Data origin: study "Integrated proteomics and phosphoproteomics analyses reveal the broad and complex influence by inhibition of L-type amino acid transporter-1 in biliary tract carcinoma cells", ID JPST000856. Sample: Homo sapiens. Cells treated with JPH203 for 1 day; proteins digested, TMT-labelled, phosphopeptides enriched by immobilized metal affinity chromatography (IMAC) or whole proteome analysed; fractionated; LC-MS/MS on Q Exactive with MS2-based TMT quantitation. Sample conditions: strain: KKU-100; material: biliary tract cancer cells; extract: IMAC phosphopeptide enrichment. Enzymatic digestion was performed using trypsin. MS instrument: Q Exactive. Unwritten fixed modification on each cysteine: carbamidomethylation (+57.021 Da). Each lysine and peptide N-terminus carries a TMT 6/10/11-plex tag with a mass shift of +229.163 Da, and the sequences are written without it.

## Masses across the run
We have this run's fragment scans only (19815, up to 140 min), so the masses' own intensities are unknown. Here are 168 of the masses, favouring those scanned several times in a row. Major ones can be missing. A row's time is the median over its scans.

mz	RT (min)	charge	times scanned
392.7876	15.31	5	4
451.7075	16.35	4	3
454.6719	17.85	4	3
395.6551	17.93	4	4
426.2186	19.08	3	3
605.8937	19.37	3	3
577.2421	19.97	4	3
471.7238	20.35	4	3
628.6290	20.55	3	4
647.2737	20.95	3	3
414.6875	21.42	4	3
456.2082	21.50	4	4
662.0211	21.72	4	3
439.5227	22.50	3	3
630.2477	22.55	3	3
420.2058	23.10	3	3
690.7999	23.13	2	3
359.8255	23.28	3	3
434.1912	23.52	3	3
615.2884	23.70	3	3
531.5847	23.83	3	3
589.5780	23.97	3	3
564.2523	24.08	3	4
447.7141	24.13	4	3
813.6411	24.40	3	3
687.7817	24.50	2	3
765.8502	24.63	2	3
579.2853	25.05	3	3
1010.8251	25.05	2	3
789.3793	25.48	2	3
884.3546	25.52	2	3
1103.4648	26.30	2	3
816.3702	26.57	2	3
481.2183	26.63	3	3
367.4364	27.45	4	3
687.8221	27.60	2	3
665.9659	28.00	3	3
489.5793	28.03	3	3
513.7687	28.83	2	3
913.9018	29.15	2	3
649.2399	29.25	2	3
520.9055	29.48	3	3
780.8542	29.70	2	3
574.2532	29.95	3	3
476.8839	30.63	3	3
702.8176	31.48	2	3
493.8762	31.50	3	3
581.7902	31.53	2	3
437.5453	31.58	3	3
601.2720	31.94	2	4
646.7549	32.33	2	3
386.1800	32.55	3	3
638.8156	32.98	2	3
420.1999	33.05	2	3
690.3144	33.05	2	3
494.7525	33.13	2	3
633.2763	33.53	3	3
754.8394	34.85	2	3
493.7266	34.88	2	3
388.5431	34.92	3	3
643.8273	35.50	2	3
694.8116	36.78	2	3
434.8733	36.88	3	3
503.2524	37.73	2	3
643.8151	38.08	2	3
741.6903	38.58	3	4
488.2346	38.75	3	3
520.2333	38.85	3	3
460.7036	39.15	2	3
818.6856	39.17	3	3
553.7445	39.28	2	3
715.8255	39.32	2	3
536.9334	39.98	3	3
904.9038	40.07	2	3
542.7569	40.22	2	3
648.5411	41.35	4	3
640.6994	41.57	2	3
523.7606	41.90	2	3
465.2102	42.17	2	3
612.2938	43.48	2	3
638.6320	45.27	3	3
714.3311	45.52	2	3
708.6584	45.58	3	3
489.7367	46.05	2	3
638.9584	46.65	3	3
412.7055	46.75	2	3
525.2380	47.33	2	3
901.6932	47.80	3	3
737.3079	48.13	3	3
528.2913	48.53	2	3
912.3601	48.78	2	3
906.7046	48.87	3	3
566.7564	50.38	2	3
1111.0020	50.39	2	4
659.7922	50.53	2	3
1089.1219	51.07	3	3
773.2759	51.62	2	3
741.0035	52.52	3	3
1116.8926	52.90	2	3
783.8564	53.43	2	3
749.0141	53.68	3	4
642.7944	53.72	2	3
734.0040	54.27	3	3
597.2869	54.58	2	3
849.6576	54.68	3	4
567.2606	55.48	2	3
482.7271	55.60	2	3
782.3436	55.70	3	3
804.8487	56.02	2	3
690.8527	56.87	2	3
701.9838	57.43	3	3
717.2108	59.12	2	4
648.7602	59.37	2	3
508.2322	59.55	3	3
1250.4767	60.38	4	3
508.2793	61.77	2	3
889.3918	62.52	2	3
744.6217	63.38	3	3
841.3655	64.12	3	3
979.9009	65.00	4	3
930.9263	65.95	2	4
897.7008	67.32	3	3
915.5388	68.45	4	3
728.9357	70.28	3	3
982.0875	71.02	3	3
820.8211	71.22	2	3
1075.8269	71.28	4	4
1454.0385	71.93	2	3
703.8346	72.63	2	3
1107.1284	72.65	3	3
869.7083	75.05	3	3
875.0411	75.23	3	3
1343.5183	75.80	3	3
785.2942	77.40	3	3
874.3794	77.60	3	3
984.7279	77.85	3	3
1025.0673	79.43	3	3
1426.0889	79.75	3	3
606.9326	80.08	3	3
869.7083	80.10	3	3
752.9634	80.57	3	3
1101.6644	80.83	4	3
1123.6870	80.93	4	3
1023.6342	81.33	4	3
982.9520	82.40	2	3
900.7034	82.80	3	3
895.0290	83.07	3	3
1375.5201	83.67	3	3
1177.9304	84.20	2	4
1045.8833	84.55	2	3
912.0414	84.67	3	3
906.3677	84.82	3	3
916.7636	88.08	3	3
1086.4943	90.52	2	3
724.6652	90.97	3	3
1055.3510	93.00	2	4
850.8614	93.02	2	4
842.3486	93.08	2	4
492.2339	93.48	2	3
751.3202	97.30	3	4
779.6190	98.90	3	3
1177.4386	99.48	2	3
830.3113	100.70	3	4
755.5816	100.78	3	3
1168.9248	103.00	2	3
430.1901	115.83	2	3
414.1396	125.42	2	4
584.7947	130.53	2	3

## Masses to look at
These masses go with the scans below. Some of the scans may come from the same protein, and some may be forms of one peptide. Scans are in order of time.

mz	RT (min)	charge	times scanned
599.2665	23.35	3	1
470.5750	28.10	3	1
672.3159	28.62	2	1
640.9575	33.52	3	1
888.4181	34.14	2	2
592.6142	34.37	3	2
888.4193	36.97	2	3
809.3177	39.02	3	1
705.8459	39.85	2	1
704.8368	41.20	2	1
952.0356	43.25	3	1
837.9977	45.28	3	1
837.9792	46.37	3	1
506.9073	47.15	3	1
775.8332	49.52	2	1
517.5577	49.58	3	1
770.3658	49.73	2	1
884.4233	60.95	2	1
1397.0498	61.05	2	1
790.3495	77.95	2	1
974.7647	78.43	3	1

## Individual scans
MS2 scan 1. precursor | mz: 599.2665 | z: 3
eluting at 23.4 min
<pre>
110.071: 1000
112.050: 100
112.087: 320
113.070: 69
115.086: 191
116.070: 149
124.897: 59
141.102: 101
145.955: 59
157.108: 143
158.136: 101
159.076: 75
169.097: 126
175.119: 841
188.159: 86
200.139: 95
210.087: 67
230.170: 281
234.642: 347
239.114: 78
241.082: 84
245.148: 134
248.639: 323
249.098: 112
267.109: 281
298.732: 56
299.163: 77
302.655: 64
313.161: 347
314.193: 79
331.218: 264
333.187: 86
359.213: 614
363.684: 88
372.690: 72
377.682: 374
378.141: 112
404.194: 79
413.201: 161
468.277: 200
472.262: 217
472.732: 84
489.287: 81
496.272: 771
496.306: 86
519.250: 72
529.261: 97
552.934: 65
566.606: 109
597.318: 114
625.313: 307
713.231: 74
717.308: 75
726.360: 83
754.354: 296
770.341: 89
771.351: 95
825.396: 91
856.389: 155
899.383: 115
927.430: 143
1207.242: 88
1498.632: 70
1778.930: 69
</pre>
Suggested sequence: EHEEAES(+79.97)GEGTRR
Probability correct: 99%
Protein: Solute carrier family 12 member 4 (SLC12A4, Q9UP95)
Labelled peaks: 110.07 Imm-H; 112.09 Imm-R-17; 157.11 y1-18; 159.08 internal GT; 175.12 y1; 230.17 whole tag; 239.11 internal HE-28; 245.15 y4(2+); 248.64 b2(2+); 249.10 internal HE-18; 267.11 internal HE; 313.16 b3(2+); 314.19 y2-17; 331.22 y2; 359.21 b1; 372.69 y7-98(2+); 377.68 b4(2+); 404.19 b5-18(2+); 413.20 b5(2+); 468.28 a2; 472.26 y4-17; 472.73 y9-98(2+); 489.29 y4; 496.27 b2; 566.61 precursor-98(3+); 597.32 a3; 625.31 b3; 726.36 a4; 754.35 b4; 825.40 b5

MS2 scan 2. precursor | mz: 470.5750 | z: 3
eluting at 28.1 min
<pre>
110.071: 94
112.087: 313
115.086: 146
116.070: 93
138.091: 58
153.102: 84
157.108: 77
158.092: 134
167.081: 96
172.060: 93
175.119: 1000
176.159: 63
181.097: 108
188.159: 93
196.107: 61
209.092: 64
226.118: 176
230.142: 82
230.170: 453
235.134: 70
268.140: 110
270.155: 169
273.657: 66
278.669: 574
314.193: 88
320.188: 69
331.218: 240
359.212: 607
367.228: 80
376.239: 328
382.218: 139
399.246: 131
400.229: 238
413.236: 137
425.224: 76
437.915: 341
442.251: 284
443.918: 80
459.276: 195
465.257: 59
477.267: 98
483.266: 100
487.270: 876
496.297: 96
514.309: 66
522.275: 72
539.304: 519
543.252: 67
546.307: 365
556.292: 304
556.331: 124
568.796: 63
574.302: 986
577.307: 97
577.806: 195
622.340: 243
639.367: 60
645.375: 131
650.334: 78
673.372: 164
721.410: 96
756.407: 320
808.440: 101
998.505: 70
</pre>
Suggested sequence: TQPVRNT(+79.97)ER
Probability correct: 98%
Protein: Tyrosine-protein kinase Lyn (LYN, P07948)
Labelled peaks: 112.09 Imm-R-17; 157.11 y1-18; 158.09 y1-17; 175.12 y1; 230.17 whole tag; 331.22 b1; 437.92 precursor-98(3+); 442.25 b2-17; 459.28 b2; 539.30 b3-17; 556.33 b3; 756.41 y6-98

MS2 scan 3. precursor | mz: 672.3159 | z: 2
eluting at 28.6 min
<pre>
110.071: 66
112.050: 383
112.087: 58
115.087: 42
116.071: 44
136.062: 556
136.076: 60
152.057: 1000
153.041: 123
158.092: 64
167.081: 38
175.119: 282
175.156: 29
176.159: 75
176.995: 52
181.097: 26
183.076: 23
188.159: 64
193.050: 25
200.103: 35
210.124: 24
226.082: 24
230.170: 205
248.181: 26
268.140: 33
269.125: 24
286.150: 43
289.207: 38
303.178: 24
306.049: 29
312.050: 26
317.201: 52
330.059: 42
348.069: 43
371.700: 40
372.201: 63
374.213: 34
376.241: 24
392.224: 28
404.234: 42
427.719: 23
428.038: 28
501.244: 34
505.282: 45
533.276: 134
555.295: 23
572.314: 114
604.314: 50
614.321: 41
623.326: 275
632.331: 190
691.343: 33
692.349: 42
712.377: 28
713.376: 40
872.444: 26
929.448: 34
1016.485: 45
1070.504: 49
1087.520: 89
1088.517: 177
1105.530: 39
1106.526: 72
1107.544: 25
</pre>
Suggested sequence: SSEAS(+79.97)PTAQR picked at isotope +1
Probability correct: 95%
Protein: BRCA1-associated protein (BRAP, Q7Z569)
Labelled peaks: 112.09 Imm-R-17; 158.09 y1-17; 175.12 y1; 230.17 whole tag; 286.15 y2-17; 289.21 a1; 303.18 y2; 317.20 b1; 374.21 y3; 376.24 a2; 404.23 b2; 505.28 a3; 533.28 b3; 572.31 y5; 604.31 b4; 712.38 y7-98; 713.38 y7-98 iso1

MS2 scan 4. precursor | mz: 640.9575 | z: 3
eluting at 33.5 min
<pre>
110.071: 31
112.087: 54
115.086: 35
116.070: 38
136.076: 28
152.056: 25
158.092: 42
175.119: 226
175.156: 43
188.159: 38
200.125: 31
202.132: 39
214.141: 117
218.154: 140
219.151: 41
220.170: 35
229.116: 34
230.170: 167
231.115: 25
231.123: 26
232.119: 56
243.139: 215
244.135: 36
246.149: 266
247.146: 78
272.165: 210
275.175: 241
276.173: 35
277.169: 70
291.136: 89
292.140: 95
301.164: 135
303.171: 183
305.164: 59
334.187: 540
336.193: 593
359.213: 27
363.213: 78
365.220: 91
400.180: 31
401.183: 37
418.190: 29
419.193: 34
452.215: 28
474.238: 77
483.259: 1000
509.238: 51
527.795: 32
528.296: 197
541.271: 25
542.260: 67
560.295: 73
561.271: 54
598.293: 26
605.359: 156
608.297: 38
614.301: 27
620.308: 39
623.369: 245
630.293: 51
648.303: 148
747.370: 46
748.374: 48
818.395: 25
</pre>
Suggested sequence: EDSSVASSDRSS(+79.97)VER picked at isotope +1
Probability correct: 35%
Next best: EDSSVASSDRS(+79.97)SVER picked at isotope +1, probability 25%; EDSSVASS(+79.97)DRSSVER picked at isotope +1, probability 15%; EDSSVAS(+79.97)SDRSSVER picked at isotope +1, probability 10%
Same sequence; the site is what is uncertain.
Protein: Transcription regulator protein BACH1 (BACH1, O14867)
Labelled peaks (top candidate): 112.09 Imm-R-17; 158.09 y1-17; 175.12 y1; 230.17 whole tag; 359.21 b1; 474.24 b2; 561.27 b3; 620.31 a4; 630.29 b4-18; 648.30 b4; 747.37 b5; 748.37 b5 iso1

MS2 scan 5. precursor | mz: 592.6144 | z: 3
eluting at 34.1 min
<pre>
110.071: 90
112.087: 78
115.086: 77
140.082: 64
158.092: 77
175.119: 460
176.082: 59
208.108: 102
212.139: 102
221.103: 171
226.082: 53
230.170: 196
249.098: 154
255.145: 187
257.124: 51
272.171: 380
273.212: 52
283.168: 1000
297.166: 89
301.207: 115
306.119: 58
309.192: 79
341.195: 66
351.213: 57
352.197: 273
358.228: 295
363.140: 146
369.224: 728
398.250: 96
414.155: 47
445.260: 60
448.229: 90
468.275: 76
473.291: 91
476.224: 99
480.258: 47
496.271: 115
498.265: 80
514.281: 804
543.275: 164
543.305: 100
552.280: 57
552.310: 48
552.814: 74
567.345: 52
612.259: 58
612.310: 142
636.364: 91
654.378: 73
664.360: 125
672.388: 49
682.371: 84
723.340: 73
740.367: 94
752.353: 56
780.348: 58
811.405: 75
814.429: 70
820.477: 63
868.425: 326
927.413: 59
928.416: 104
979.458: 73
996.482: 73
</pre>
Suggested sequence: AGSS(+79.97)PAQGAQNEPPR
Probability correct: 98%
Protein: Transcription factor 20 (TCF20, Q9UGU0)
Labelled peaks: 112.09 Imm-R-17; 158.09 y1-17; 175.12 y1; 230.17 whole tag; 255.15 y2-17; 257.12 internal AQG; 272.17 y2; 273.21 a1; 301.21 b1; 351.21 y3-18; 352.20 y3-17; 358.23 b2; 369.22 y3; 445.26 b3; 480.26 y4-18; 498.27 y4; 514.28 b4-98; 612.26 b4; 612.31 y5; 682.37 b6-98; 723.34 y6-17; 740.37 y6; 752.35 a6; 780.35 b6; 811.41 y7; 868.43 y8; 979.46 y9-17; 996.48 y9

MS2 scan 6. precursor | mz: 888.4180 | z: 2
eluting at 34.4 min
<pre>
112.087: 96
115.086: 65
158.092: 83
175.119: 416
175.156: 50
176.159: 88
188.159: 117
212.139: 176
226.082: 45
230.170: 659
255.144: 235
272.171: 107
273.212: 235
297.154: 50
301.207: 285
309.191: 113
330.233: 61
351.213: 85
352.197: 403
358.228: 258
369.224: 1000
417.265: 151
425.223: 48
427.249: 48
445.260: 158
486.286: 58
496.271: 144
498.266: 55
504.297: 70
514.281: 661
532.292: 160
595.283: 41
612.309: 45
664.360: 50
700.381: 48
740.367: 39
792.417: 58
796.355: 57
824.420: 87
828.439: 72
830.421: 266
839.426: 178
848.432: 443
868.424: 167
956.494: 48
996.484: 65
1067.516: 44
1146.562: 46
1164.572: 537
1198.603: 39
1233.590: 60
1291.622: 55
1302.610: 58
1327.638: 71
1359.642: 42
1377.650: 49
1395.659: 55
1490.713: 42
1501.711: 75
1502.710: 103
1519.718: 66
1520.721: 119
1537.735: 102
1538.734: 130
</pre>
Same neutral mass as scan 5, in a different charge state and at about the same time. Recurring here: that scan's y1, y2, y3, y4, y5, y6, y8 and y9.
Suggested sequence: AGSS(+79.97)PAQGAQNEPPR
Probability correct: 99%
Protein: Transcription factor 20 (TCF20, Q9UGU0)
Labelled peaks: 112.09 Imm-R-17; 158.09 y1-17; 175.12 y1; 230.17 whole tag; 255.14 y2-17; 272.17 y2; 273.21 a1; 297.15 internal PAQ; 301.21 b1; 330.23 a2; 351.21 y3-18; 352.20 y3-17; 358.23 b2; 369.22 y3; 417.27 a3; 427.25 b3-18; 445.26 b3; 498.27 y4; 514.28 b4-98; 595.28 y5-17; 612.31 y5; 740.37 y6; 839.43 precursor-98(2+); 868.42 y8; 996.48 y9; 1067.52 y10; 1146.56 y11-18; 1164.57 y11; 1233.59 y12-98; 1377.65 y14-98

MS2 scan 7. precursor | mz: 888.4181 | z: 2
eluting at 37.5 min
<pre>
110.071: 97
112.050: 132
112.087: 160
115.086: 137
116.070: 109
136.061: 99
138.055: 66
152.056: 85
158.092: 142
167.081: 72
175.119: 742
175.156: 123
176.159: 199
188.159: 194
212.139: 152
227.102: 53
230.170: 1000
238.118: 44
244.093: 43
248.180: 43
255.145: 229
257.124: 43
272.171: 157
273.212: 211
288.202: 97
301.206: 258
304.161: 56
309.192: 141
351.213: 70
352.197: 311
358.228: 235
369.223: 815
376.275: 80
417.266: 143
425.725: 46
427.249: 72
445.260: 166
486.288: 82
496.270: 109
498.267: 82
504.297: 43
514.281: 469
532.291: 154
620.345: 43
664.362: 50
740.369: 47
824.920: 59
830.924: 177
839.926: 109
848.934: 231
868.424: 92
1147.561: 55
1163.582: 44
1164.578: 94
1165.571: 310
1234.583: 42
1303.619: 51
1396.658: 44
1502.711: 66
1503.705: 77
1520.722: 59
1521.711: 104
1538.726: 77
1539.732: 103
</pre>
The same precursor as scan 6, but 3 min later. Shared peaks include that scan's b3, y1, y2, y3, y4, y6, y8 and y11.
Suggested sequence: AGSS(+79.97)PAQGAQNEPPR
Probability correct: 95%
Protein: Transcription factor 20 (TCF20, Q9UGU0)
Labelled peaks: 112.09 Imm-R-17; 158.09 y1-17; 175.12 y1; 227.10 internal EP; 230.17 whole tag; 244.09 internal NE; 255.15 y2-17; 257.12 internal AQG; 272.17 y2; 273.21 a1; 301.21 b1; 351.21 y3-18; 352.20 y3-17; 358.23 b2; 369.22 y3; 417.27 a3; 427.25 b3-18; 445.26 b3; 498.27 y4; 514.28 b4-98; 740.37 y6; 868.42 y8; 1164.58 y11

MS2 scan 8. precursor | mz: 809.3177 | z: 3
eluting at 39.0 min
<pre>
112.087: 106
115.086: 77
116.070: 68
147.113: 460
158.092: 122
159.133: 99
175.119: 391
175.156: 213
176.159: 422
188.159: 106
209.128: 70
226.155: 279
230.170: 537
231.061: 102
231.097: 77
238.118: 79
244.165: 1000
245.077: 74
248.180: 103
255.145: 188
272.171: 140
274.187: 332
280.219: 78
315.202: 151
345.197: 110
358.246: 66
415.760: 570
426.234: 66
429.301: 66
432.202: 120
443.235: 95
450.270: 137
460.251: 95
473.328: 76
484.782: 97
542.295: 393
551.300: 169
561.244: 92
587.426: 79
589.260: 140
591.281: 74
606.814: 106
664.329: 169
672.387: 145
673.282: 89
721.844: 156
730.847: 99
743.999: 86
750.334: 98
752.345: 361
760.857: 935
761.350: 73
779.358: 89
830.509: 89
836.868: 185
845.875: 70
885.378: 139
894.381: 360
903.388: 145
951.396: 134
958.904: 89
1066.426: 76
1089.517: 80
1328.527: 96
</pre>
Suggested sequence: DEDGES(+79.97)GGQRS(+79.97)EAEEGEVR picked at isotope +1
Probability correct: 45%
Protein: Band 4.1-like protein 1 (EPB41L1, Q9H4G0), if the peptide is right
Labelled peaks: 112.09 Imm-R-17; 158.09 y1-17; 175.12 y1; 230.17 whole tag; 274.19 y2; 345.20 b1; 460.25 y4; 589.26 b3

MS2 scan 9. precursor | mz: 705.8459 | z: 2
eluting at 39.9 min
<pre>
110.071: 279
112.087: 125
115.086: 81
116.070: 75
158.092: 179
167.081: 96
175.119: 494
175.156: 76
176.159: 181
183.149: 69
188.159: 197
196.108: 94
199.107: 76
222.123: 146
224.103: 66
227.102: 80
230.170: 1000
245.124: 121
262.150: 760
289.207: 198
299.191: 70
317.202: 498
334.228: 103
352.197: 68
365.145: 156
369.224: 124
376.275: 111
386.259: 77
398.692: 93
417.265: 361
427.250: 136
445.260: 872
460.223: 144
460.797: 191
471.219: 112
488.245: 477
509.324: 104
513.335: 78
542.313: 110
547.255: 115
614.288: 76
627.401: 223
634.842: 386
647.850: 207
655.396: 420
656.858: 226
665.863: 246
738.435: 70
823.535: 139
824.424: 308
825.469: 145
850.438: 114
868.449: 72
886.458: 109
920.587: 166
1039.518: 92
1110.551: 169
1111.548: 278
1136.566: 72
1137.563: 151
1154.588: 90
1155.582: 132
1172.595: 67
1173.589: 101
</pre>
Suggested sequence: SQPLTS(+79.97)PESR
Probability correct: 90%
Next best: SQPLT(+79.97)SPESR, probability 10%
Same sequence; the site is what is uncertain.
Protein: Utrophin (UTRN, P46939)
Labelled peaks (top candidate): 112.09 Imm-R-17; 158.09 y1-17; 175.12 y1; 199.11 internal PE-28; 227.10 internal PE; 230.17 whole tag; 245.12 y2-17; 262.15 y2; 289.21 a1; 317.20 b1; 417.27 a2; 427.25 b2-18; 445.26 b2; 471.22 y4-17; 488.25 y4; 542.31 b3; 627.40 a4; 655.40 b4; 656.86 precursor-98(2+); 738.44 b5-18; 825.47 b6-98; 868.45 y8-98

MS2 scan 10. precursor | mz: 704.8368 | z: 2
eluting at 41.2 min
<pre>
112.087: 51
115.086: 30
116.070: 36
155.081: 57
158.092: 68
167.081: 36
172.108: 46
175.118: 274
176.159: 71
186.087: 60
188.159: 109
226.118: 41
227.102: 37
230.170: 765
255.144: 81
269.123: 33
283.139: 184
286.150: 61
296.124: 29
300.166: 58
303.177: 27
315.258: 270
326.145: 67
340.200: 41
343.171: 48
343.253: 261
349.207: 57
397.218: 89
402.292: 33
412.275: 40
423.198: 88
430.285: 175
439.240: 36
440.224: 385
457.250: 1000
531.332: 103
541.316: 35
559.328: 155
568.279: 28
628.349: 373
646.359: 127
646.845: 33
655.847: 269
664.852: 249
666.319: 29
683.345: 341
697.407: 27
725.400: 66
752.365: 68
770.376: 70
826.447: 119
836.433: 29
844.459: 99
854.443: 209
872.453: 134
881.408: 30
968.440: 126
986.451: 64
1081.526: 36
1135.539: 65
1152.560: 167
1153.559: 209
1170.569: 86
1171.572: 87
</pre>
Suggested sequence: ISES(+79.97)PEPGQR
Probability correct: 99%
Protein: Transcription regulator protein BACH1 (BACH1, O14867)
Labelled peaks: 112.09 Imm-R-17; 155.08 internal PG; 158.09 y1-17; 175.12 y1; 186.09 internal GQ; 227.10 internal PE; 230.17 whole tag; 283.14 internal PGQ; 286.15 y2-17; 303.18 y2; 315.26 a1; 343.17 y3-17; 343.25 b1; 402.29 a2; 412.28 b2-18; 430.29 b2; 439.24 y4-18; 440.22 y4-17; 457.25 y4; 531.33 a3; 541.32 b3-18; 559.33 b3; 568.28 y5-18; 628.35 b4-98; 655.85 precursor-98(2+); 666.32 y6-17; 683.35 y6; 725.40 b5-98; 752.37 y7-98; 854.44 b6-98; 881.41 y8-98; 968.44 y9-98

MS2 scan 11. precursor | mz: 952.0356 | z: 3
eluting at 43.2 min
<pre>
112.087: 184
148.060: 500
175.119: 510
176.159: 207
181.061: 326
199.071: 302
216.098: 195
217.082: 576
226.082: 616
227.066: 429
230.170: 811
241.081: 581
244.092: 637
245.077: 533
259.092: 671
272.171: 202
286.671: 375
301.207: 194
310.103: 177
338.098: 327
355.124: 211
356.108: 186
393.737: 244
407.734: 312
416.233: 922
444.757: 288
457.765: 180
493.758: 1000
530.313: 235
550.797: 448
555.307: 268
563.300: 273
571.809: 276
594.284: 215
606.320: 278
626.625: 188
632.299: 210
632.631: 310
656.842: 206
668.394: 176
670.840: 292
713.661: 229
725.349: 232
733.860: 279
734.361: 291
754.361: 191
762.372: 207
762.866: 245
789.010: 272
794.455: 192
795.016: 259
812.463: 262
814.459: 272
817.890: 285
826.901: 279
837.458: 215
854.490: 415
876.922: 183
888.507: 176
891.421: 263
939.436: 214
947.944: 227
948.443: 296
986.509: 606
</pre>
Suggested sequence: ADRLEGDRS(+79.97)EGS(+79.97)GQENENEDEE
Probability correct: 90%
Protein: DDB1- and CUL4-associated factor 6 (DCAF6, Q58WW2)
Labelled peaks: 112.09 Imm-R-17; 148.06 y1; 230.17 whole tag; 259.09 y2-18; 286.67 b3(2+); 301.21 b1; 407.73 b5(2+); 416.23 b2; 493.76 b7(2+); 555.31 b3-17; 563.30 b8-17(2+); 571.81 b8(2+); 606.32 b9-98(2+); 668.39 b4-17; 670.84 b10-98(2+); 814.46 b5; 986.51 b7

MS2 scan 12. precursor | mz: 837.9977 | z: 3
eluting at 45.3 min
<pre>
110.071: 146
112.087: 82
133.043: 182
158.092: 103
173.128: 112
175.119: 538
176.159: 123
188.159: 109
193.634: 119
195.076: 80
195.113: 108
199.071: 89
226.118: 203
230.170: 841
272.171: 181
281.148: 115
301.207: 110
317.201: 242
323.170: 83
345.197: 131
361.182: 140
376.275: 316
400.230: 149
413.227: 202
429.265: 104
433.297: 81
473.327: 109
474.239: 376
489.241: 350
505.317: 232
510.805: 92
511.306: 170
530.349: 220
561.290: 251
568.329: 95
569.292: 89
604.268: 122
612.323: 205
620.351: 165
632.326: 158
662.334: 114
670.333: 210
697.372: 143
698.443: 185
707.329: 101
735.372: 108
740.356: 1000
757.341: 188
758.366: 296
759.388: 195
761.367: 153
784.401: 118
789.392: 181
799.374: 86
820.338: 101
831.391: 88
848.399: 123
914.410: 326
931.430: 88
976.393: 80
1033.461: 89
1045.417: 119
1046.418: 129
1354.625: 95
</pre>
Suggested sequence: SPM(+15.99)AESLDGGCSSS(+79.97)SEDQGER picked at isotope +1
Probability correct: 45%
Next best: SPM(+15.99)AESLDGGCSS(+79.97)SSEDQGER picked at isotope +1, probability 40%; SPM(+15.99)AESLDGGCS(+79.97)SSSEDQGER picked at isotope +1, probability 10%
Same sequence; the site is what is uncertain.
Protein: Transcription factor 20 (TCF20, Q9UGU0)
Labelled peaks (top candidate): 112.09 Imm-R-17; 133.04 Imm-C(cam); 158.09 y1-17; 175.12 y1; 230.17 whole tag; 317.20 b1; 361.18 y3; 489.24 y4; 561.29 b3; 568.33 b4-64; 604.27 y5; 632.33 b4; 697.37 b5-64; 761.37 b5; 784.40 b6-64; 820.34 y7; 848.40 b6; 976.39 y9-98

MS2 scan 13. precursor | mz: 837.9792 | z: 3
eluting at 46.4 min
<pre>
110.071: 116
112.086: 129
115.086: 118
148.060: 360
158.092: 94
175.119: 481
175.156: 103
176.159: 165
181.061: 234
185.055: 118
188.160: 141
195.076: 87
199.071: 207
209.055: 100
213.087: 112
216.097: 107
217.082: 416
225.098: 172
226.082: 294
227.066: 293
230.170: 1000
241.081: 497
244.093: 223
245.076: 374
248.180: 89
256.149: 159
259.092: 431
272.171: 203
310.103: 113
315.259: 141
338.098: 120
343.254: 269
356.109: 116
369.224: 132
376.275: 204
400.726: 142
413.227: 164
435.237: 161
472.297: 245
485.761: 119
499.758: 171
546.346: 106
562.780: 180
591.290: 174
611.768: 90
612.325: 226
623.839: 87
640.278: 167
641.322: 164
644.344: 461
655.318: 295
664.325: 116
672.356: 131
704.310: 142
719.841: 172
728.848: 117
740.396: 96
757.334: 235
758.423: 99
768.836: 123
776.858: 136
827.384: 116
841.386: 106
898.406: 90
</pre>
Relative to scan 11, the neutral mass is about 342.17 Da lighter. Shared peaks include scan 11's y1. Moved by the same mass, divided by the ion's charge: that scan's b5 to 472.30 (b2 here), b7 to 644.34 (b4 here), b8(2+) to 400.73 (b5(2+) here).
Suggested sequence: LEGDRS(+79.97)EGS(+79.97)GQENENEDEE
Probability correct: 99%
Protein: DDB1- and CUL4-associated factor 6 (DCAF6, Q58WW2)
Labelled peaks: 112.09 Imm-R-17; 148.06 y1; 230.17 whole tag; 259.09 y2-18; 315.26 a1; 343.25 b1; 400.73 b5(2+); 435.24 b6-98(2+); 472.30 b2; 499.76 b7-98(2+); 611.77 b9-98(2+); 640.28 b10-98(2+); 644.34 b4; 704.31 b11-98(2+); 768.84 b12-98(2+)

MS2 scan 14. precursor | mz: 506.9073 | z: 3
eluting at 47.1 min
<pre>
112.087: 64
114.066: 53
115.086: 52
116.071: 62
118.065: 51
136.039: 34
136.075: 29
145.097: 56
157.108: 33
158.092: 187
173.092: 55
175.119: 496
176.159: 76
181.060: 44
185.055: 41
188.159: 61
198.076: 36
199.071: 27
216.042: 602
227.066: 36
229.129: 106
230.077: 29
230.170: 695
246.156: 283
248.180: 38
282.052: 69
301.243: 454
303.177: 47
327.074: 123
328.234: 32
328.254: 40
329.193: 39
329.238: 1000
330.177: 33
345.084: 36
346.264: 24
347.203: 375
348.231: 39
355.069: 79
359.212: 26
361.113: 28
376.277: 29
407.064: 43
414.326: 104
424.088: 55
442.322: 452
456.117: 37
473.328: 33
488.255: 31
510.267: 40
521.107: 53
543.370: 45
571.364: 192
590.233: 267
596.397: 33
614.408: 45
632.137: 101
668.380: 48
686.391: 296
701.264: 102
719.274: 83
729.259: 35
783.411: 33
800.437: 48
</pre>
Suggested sequence: VIEDNEY(+79.97)TAR
Probability correct: 98%
Protein: Tyrosine-protein kinase Lyn (LYN, P07948) (or a close relative)
Labelled peaks: 112.09 Imm-R-17; 136.08 Imm-Y; 145.10 internal TA-28; 157.11 y1-18; 158.09 y1-17; 173.09 internal TA; 175.12 y1; 216.04 Imm-Y(ph); 229.13 y2-17; 230.08 internal DN; 230.17 whole tag; 246.16 y2; 301.24 a1; 327.07 internal Y(+79.97)T-18; 329.19 y3-18; 329.24 b1; 330.18 y3-17; 345.08 internal Y(+79.97)T; 347.20 y3; 414.33 a2; 442.32 b2; 543.37 a3; 571.36 b3; 590.23 y4; 668.38 b4-18; 686.39 b4; 701.26 y5-18; 719.27 y5; 783.41 b5-17; 800.44 b5

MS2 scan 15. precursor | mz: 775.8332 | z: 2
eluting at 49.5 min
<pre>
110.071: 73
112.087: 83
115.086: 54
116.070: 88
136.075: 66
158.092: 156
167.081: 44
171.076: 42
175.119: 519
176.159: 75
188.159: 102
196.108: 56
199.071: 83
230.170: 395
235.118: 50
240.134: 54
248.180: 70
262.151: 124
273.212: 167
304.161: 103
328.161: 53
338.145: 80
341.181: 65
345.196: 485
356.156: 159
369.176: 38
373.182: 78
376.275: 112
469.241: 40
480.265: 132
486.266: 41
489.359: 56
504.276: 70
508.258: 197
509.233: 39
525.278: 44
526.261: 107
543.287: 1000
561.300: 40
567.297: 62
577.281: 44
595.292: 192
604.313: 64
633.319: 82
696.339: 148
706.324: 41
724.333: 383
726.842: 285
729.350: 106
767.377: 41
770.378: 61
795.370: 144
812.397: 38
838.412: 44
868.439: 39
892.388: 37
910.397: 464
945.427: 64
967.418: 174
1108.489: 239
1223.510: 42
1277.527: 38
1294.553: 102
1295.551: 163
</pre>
Suggested sequence: DYSEADGLS(+79.97)ER
Probability correct: 99%
Protein: Band 4.1-like protein 1 (EPB41L1, Q9H4G0)
Labelled peaks: 112.09 Imm-R-17; 136.08 Imm-Y; 158.09 y1-17; 175.12 y1; 230.17 whole tag; 304.16 y2; 345.20 b1; 373.18 y3-98; 480.27 a2; 486.27 y4-98; 508.26 b2; 543.29 y5-98; 567.30 a3; 577.28 b3-18; 595.29 b3; 696.34 a4; 706.32 b4-18; 724.33 b4; 726.84 precursor-98(2+); 729.35 y7-98; 767.38 a5; 795.37 b5; 892.39 b6-18; 910.40 b6; 945.43 y9-98; 967.42 b7; 1108.49 y10-98

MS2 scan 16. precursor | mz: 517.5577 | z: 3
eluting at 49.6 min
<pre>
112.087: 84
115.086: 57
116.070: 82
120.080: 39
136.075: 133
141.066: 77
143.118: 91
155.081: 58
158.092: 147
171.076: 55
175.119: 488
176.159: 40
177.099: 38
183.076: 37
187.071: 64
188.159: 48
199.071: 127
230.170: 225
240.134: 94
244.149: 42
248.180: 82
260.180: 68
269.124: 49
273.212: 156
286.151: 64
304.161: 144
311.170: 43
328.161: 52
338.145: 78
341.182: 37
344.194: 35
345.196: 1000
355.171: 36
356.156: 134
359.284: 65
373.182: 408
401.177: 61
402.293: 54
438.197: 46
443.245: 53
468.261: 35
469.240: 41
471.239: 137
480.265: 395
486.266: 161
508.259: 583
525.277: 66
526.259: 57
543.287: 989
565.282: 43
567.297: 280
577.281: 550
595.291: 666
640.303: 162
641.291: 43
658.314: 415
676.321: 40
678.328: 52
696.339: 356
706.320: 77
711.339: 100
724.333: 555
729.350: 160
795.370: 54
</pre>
The same neutral mass as scan 15, at another charge and at about the same time. Shared peaks include scan 15's b1, b2, b3, b4, b5, y1 and y2.
Suggested sequence: DYSEADGLS(+79.97)ER
Probability correct: 99%
Protein: Band 4.1-like protein 1 (EPB41L1, Q9H4G0)
Labelled peaks: 112.09 Imm-R-17; 136.08 Imm-Y; 158.09 y1-17; 175.12 y1; 187.07 internal AD; 230.17 whole tag; 286.15 y2-18; 304.16 y2; 345.20 b1; 373.18 y3-98; 480.27 a2; 486.27 y4-98; 508.26 b2; 543.29 y5-98; 567.30 a3; 577.28 b3-18; 595.29 b3; 658.31 y6-98; 696.34 a4; 706.32 b4-18; 724.33 b4; 729.35 y7-98; 795.37 b5

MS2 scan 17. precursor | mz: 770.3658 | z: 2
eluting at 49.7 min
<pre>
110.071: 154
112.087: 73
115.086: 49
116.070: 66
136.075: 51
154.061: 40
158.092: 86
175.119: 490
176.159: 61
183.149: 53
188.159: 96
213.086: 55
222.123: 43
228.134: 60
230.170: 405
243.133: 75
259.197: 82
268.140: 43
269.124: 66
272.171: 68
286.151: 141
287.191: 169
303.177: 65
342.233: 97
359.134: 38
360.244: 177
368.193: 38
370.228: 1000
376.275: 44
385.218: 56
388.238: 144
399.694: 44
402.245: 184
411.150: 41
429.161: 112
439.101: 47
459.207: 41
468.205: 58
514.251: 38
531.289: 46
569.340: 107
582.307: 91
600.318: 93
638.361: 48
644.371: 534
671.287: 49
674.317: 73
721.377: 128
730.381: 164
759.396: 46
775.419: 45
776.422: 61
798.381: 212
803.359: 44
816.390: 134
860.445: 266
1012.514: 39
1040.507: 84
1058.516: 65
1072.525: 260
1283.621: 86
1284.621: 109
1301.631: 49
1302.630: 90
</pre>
Suggested sequence: GT(+79.97)PDTDLEVQR
Probability correct: 99%
Protein: Ataxin-1-like (ATXN1L, P0C7T5)
Labelled peaks: 112.09 Imm-R-17; 158.09 y1-17; 175.12 y1; 213.09 internal PD; 228.13 internal VQ; 230.17 whole tag; 243.13 internal LE; 259.20 a1; 286.15 y2-17; 287.19 b1; 303.18 y2; 370.23 b2-98; 385.22 y3-17; 402.25 y3; 429.16 internal PDTD; 459.21 internal TDLE; 468.21 b2; 531.29 y4; 582.31 b4-98; 644.37 y5; 671.29 internal PDTDLE; 721.38 precursor-98(2+); 759.40 y6; 798.38 b6-98; 860.45 y7; 1040.51 b8-98; 1072.53 y9

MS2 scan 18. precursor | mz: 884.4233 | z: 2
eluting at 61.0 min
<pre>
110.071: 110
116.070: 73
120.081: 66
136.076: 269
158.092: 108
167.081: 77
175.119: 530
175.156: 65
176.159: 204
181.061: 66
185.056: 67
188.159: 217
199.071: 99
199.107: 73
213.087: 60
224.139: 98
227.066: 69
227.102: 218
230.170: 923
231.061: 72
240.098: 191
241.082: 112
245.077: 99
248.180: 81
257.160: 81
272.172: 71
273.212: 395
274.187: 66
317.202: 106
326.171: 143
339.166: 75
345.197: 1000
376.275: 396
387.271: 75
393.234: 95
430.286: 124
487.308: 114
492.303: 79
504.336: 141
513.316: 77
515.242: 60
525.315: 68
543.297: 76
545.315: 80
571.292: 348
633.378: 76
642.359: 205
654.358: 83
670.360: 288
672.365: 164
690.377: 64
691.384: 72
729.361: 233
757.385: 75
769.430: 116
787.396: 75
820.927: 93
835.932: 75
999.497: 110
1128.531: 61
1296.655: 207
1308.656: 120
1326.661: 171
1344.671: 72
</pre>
Suggested sequence: DPEVVNDESS(+79.97)LVR
Probability correct: 50%
Next best: DPEVVNDES(+79.97)SLVR, probability 45%
Same sequence; the site is what is uncertain.
Protein: Beta-secretase 2 (BACE2, Q9Y5Z0)
Labelled peaks (top candidate): 158.09 y1-17; 175.12 y1; 230.17 whole tag; 257.16 y2-17; 274.19 y2; 317.20 a1; 326.17 internal PEV; 345.20 b1; 387.27 y3; 543.30 a3; 571.29 b3; 670.36 b4; 672.37 y6-98; 769.43 b5; 787.40 y7-98

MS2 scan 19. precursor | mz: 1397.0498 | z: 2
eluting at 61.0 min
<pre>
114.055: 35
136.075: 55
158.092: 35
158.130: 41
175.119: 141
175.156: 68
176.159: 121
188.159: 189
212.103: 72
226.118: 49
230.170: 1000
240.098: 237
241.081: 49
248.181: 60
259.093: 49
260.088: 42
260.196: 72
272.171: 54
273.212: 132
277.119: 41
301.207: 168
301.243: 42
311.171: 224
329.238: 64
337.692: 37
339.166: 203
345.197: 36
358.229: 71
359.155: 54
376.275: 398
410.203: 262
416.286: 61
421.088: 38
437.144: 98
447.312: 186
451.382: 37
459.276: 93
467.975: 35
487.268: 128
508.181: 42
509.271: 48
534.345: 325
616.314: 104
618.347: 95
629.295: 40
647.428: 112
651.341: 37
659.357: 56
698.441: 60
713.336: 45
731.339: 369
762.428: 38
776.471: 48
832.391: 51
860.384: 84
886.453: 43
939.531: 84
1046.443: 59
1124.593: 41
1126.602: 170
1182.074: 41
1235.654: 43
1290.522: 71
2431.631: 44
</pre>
Suggested sequence: AGEEDEGEEDS(+79.97)DS(+79.97)DYEISAK
Probability correct: 95%
Protein: NBAS subunit of NRZ tethering complex (NBAS, A2RRP1)
Labelled peaks: 136.08 Imm-Y; 230.17 whole tag; 273.21 a1; 301.21 b1; 358.23 b2; 376.28 y1; 447.31 y2; 459.28 a3; 487.27 b3; 534.35 y3; 616.31 b4; 647.43 y4; 713.34 b5-18; 731.34 b5; 776.47 y5; 832.39 a6; 860.38 b6; 939.53 y6; 1046.44 b8; 1290.52 b10

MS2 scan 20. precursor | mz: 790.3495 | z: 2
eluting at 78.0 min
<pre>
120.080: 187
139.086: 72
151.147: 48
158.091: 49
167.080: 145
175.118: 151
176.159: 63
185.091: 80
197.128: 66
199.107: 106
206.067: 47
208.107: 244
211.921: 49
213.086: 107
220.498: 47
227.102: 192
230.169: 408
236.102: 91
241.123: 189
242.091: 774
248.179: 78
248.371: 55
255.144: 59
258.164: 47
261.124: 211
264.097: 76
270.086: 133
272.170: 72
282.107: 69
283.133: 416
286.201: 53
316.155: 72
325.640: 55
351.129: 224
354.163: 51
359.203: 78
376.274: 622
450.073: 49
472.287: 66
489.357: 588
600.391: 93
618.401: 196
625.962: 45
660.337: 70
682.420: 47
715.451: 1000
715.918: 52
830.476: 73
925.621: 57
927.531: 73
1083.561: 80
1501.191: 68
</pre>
Suggested sequence: no reliable match

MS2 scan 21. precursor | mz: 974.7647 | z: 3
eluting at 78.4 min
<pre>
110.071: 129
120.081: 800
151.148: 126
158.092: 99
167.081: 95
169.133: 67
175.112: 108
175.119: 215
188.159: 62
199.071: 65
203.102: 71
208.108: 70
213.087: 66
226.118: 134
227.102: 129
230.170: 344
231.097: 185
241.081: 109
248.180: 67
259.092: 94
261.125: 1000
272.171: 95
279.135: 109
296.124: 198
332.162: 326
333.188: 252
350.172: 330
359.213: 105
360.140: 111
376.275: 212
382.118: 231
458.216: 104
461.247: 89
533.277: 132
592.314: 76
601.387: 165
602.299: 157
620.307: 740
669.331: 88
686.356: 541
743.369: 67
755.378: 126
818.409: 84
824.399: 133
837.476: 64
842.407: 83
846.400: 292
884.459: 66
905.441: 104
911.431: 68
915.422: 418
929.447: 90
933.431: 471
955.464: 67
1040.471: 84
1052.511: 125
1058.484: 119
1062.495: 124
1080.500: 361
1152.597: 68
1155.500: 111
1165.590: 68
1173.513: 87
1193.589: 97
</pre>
Suggested sequence: ESSSPESFITEEVDESSS(+79.97)PQQGTR
Probability correct: 95%
Protein: E3 ubiquitin-protein ligase MGRN1 (MGRN1, O60291)
Labelled peaks: 120.08 Imm-F; 158.09 y1-17; 175.12 y1; 203.10 internal TE-28; 213.09 internal TE-18; 226.12 internal PQ; 227.10 internal PE; 230.17 whole tag; 231.10 internal TE; 241.08 internal EE-18; 259.09 internal EE; 333.19 y3; 359.21 b1; 360.14 internal TEE; 461.25 y4; 533.28 b3; 592.31 a4; 602.30 b4-18; 620.31 b4; 669.33 y6-17; 686.36 y6; 755.38 y7-98; 818.41 a6; 842.41 y8-98; 846.40 b6; 905.44 a7; 915.42 b7-18; 929.45 y9-98; 933.43 b7; 1052.51 a8; 1058.48 y10-98; 1062.50 b8-18; 1080.50 b8; 1165.59 a9; 1173.51 y11-98; 1193.59 b9

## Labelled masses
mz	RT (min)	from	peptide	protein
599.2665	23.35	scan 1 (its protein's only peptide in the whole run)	EHEEAES(+79.97)GEGTRR	SLC12A4 (rests on one peptide)
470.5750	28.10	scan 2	TQPVRNT(+79.97)ER	LYN
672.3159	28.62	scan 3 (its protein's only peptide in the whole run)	SSEAS(+79.97)PTAQR picked at isotope +1	BRAP (rests on one peptide)
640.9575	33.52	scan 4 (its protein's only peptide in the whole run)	EDSSVASSDRSS(+79.97)VER picked at isotope +1 (site uncertain)	BACH1 (rests on one peptide)
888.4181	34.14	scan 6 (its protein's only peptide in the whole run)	AGSS(+79.97)PAQGAQNEPPR	TCF20 (rests on one peptide)
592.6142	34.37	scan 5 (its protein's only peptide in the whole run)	AGSS(+79.97)PAQGAQNEPPR	TCF20 (rests on one peptide)
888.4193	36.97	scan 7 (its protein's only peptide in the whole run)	AGSS(+79.97)PAQGAQNEPPR	TCF20 (rests on one peptide)
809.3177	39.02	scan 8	DEDGES(+79.97)GGQRS(+79.97)EAEEGEVR picked at isotope +1 (only a guess)	EPB41L1, if the peptide is right
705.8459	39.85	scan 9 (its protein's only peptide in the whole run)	SQPLTS(+79.97)PESR (site uncertain)	UTRN (rests on one peptide)
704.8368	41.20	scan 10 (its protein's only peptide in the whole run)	ISES(+79.97)PEPGQR	BACH1 (rests on one peptide)
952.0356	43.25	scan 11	ADRLEGDRS(+79.97)EGS(+79.97)GQENENEDEE	DCAF6
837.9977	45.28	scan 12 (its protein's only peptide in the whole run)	SPM(+15.99)AESLDGGCSSS(+79.97)SEDQGER picked at isotope +1 (site uncertain)	TCF20 (rests on one peptide)
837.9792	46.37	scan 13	LEGDRS(+79.97)EGS(+79.97)GQENENEDEE	DCAF6
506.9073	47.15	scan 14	VIEDNEY(+79.97)TAR	LYN (or a close relative)
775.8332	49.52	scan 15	DYSEADGLS(+79.97)ER	EPB41L1
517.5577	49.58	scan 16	DYSEADGLS(+79.97)ER	EPB41L1
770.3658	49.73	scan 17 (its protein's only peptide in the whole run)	GT(+79.97)PDTDLEVQR	ATXN1L (rests on one peptide)
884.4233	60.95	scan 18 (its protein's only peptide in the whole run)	DPEVVNDESS(+79.97)LVR (site uncertain)	BACE2 (rests on one peptide)
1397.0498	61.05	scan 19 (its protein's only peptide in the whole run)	AGEEDEGEEDS(+79.97)DS(+79.97)DYEISAK	NBAS (rests on one peptide)
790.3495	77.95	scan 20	unknown	-
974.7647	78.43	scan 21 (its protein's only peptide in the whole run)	ESSSPESFITEEVDESSS(+79.97)PQQGTR	MGRN1 (rests on one peptide)

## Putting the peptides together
- Scans 2 and 14: 2 peptides of Tyrosine-protein kinase Lyn (LYN, P07948). These scans cover residues 21-29 and 391-400 of its 512 residues. 1 of the peptides could also come from a close relative.
- Scans 4 and 10: 2 peptides of Transcription regulator protein BACH1 (BACH1, O14867). These scans cover residues 377-391 and 442-451 of its 736 residues.
- Scans 5, 6, 7 and 12: 2 peptides of Transcription factor 20 (TCF20, Q9UGU0). These scans cover residues 513-533 and 556-570 of its 1960 residues.
- Scans 11 and 13: 2 peptides of DDB1- and CUL4-associated factor 6 (DCAF6, Q58WW2). These scans cover residues 839-860 of its 860 residues.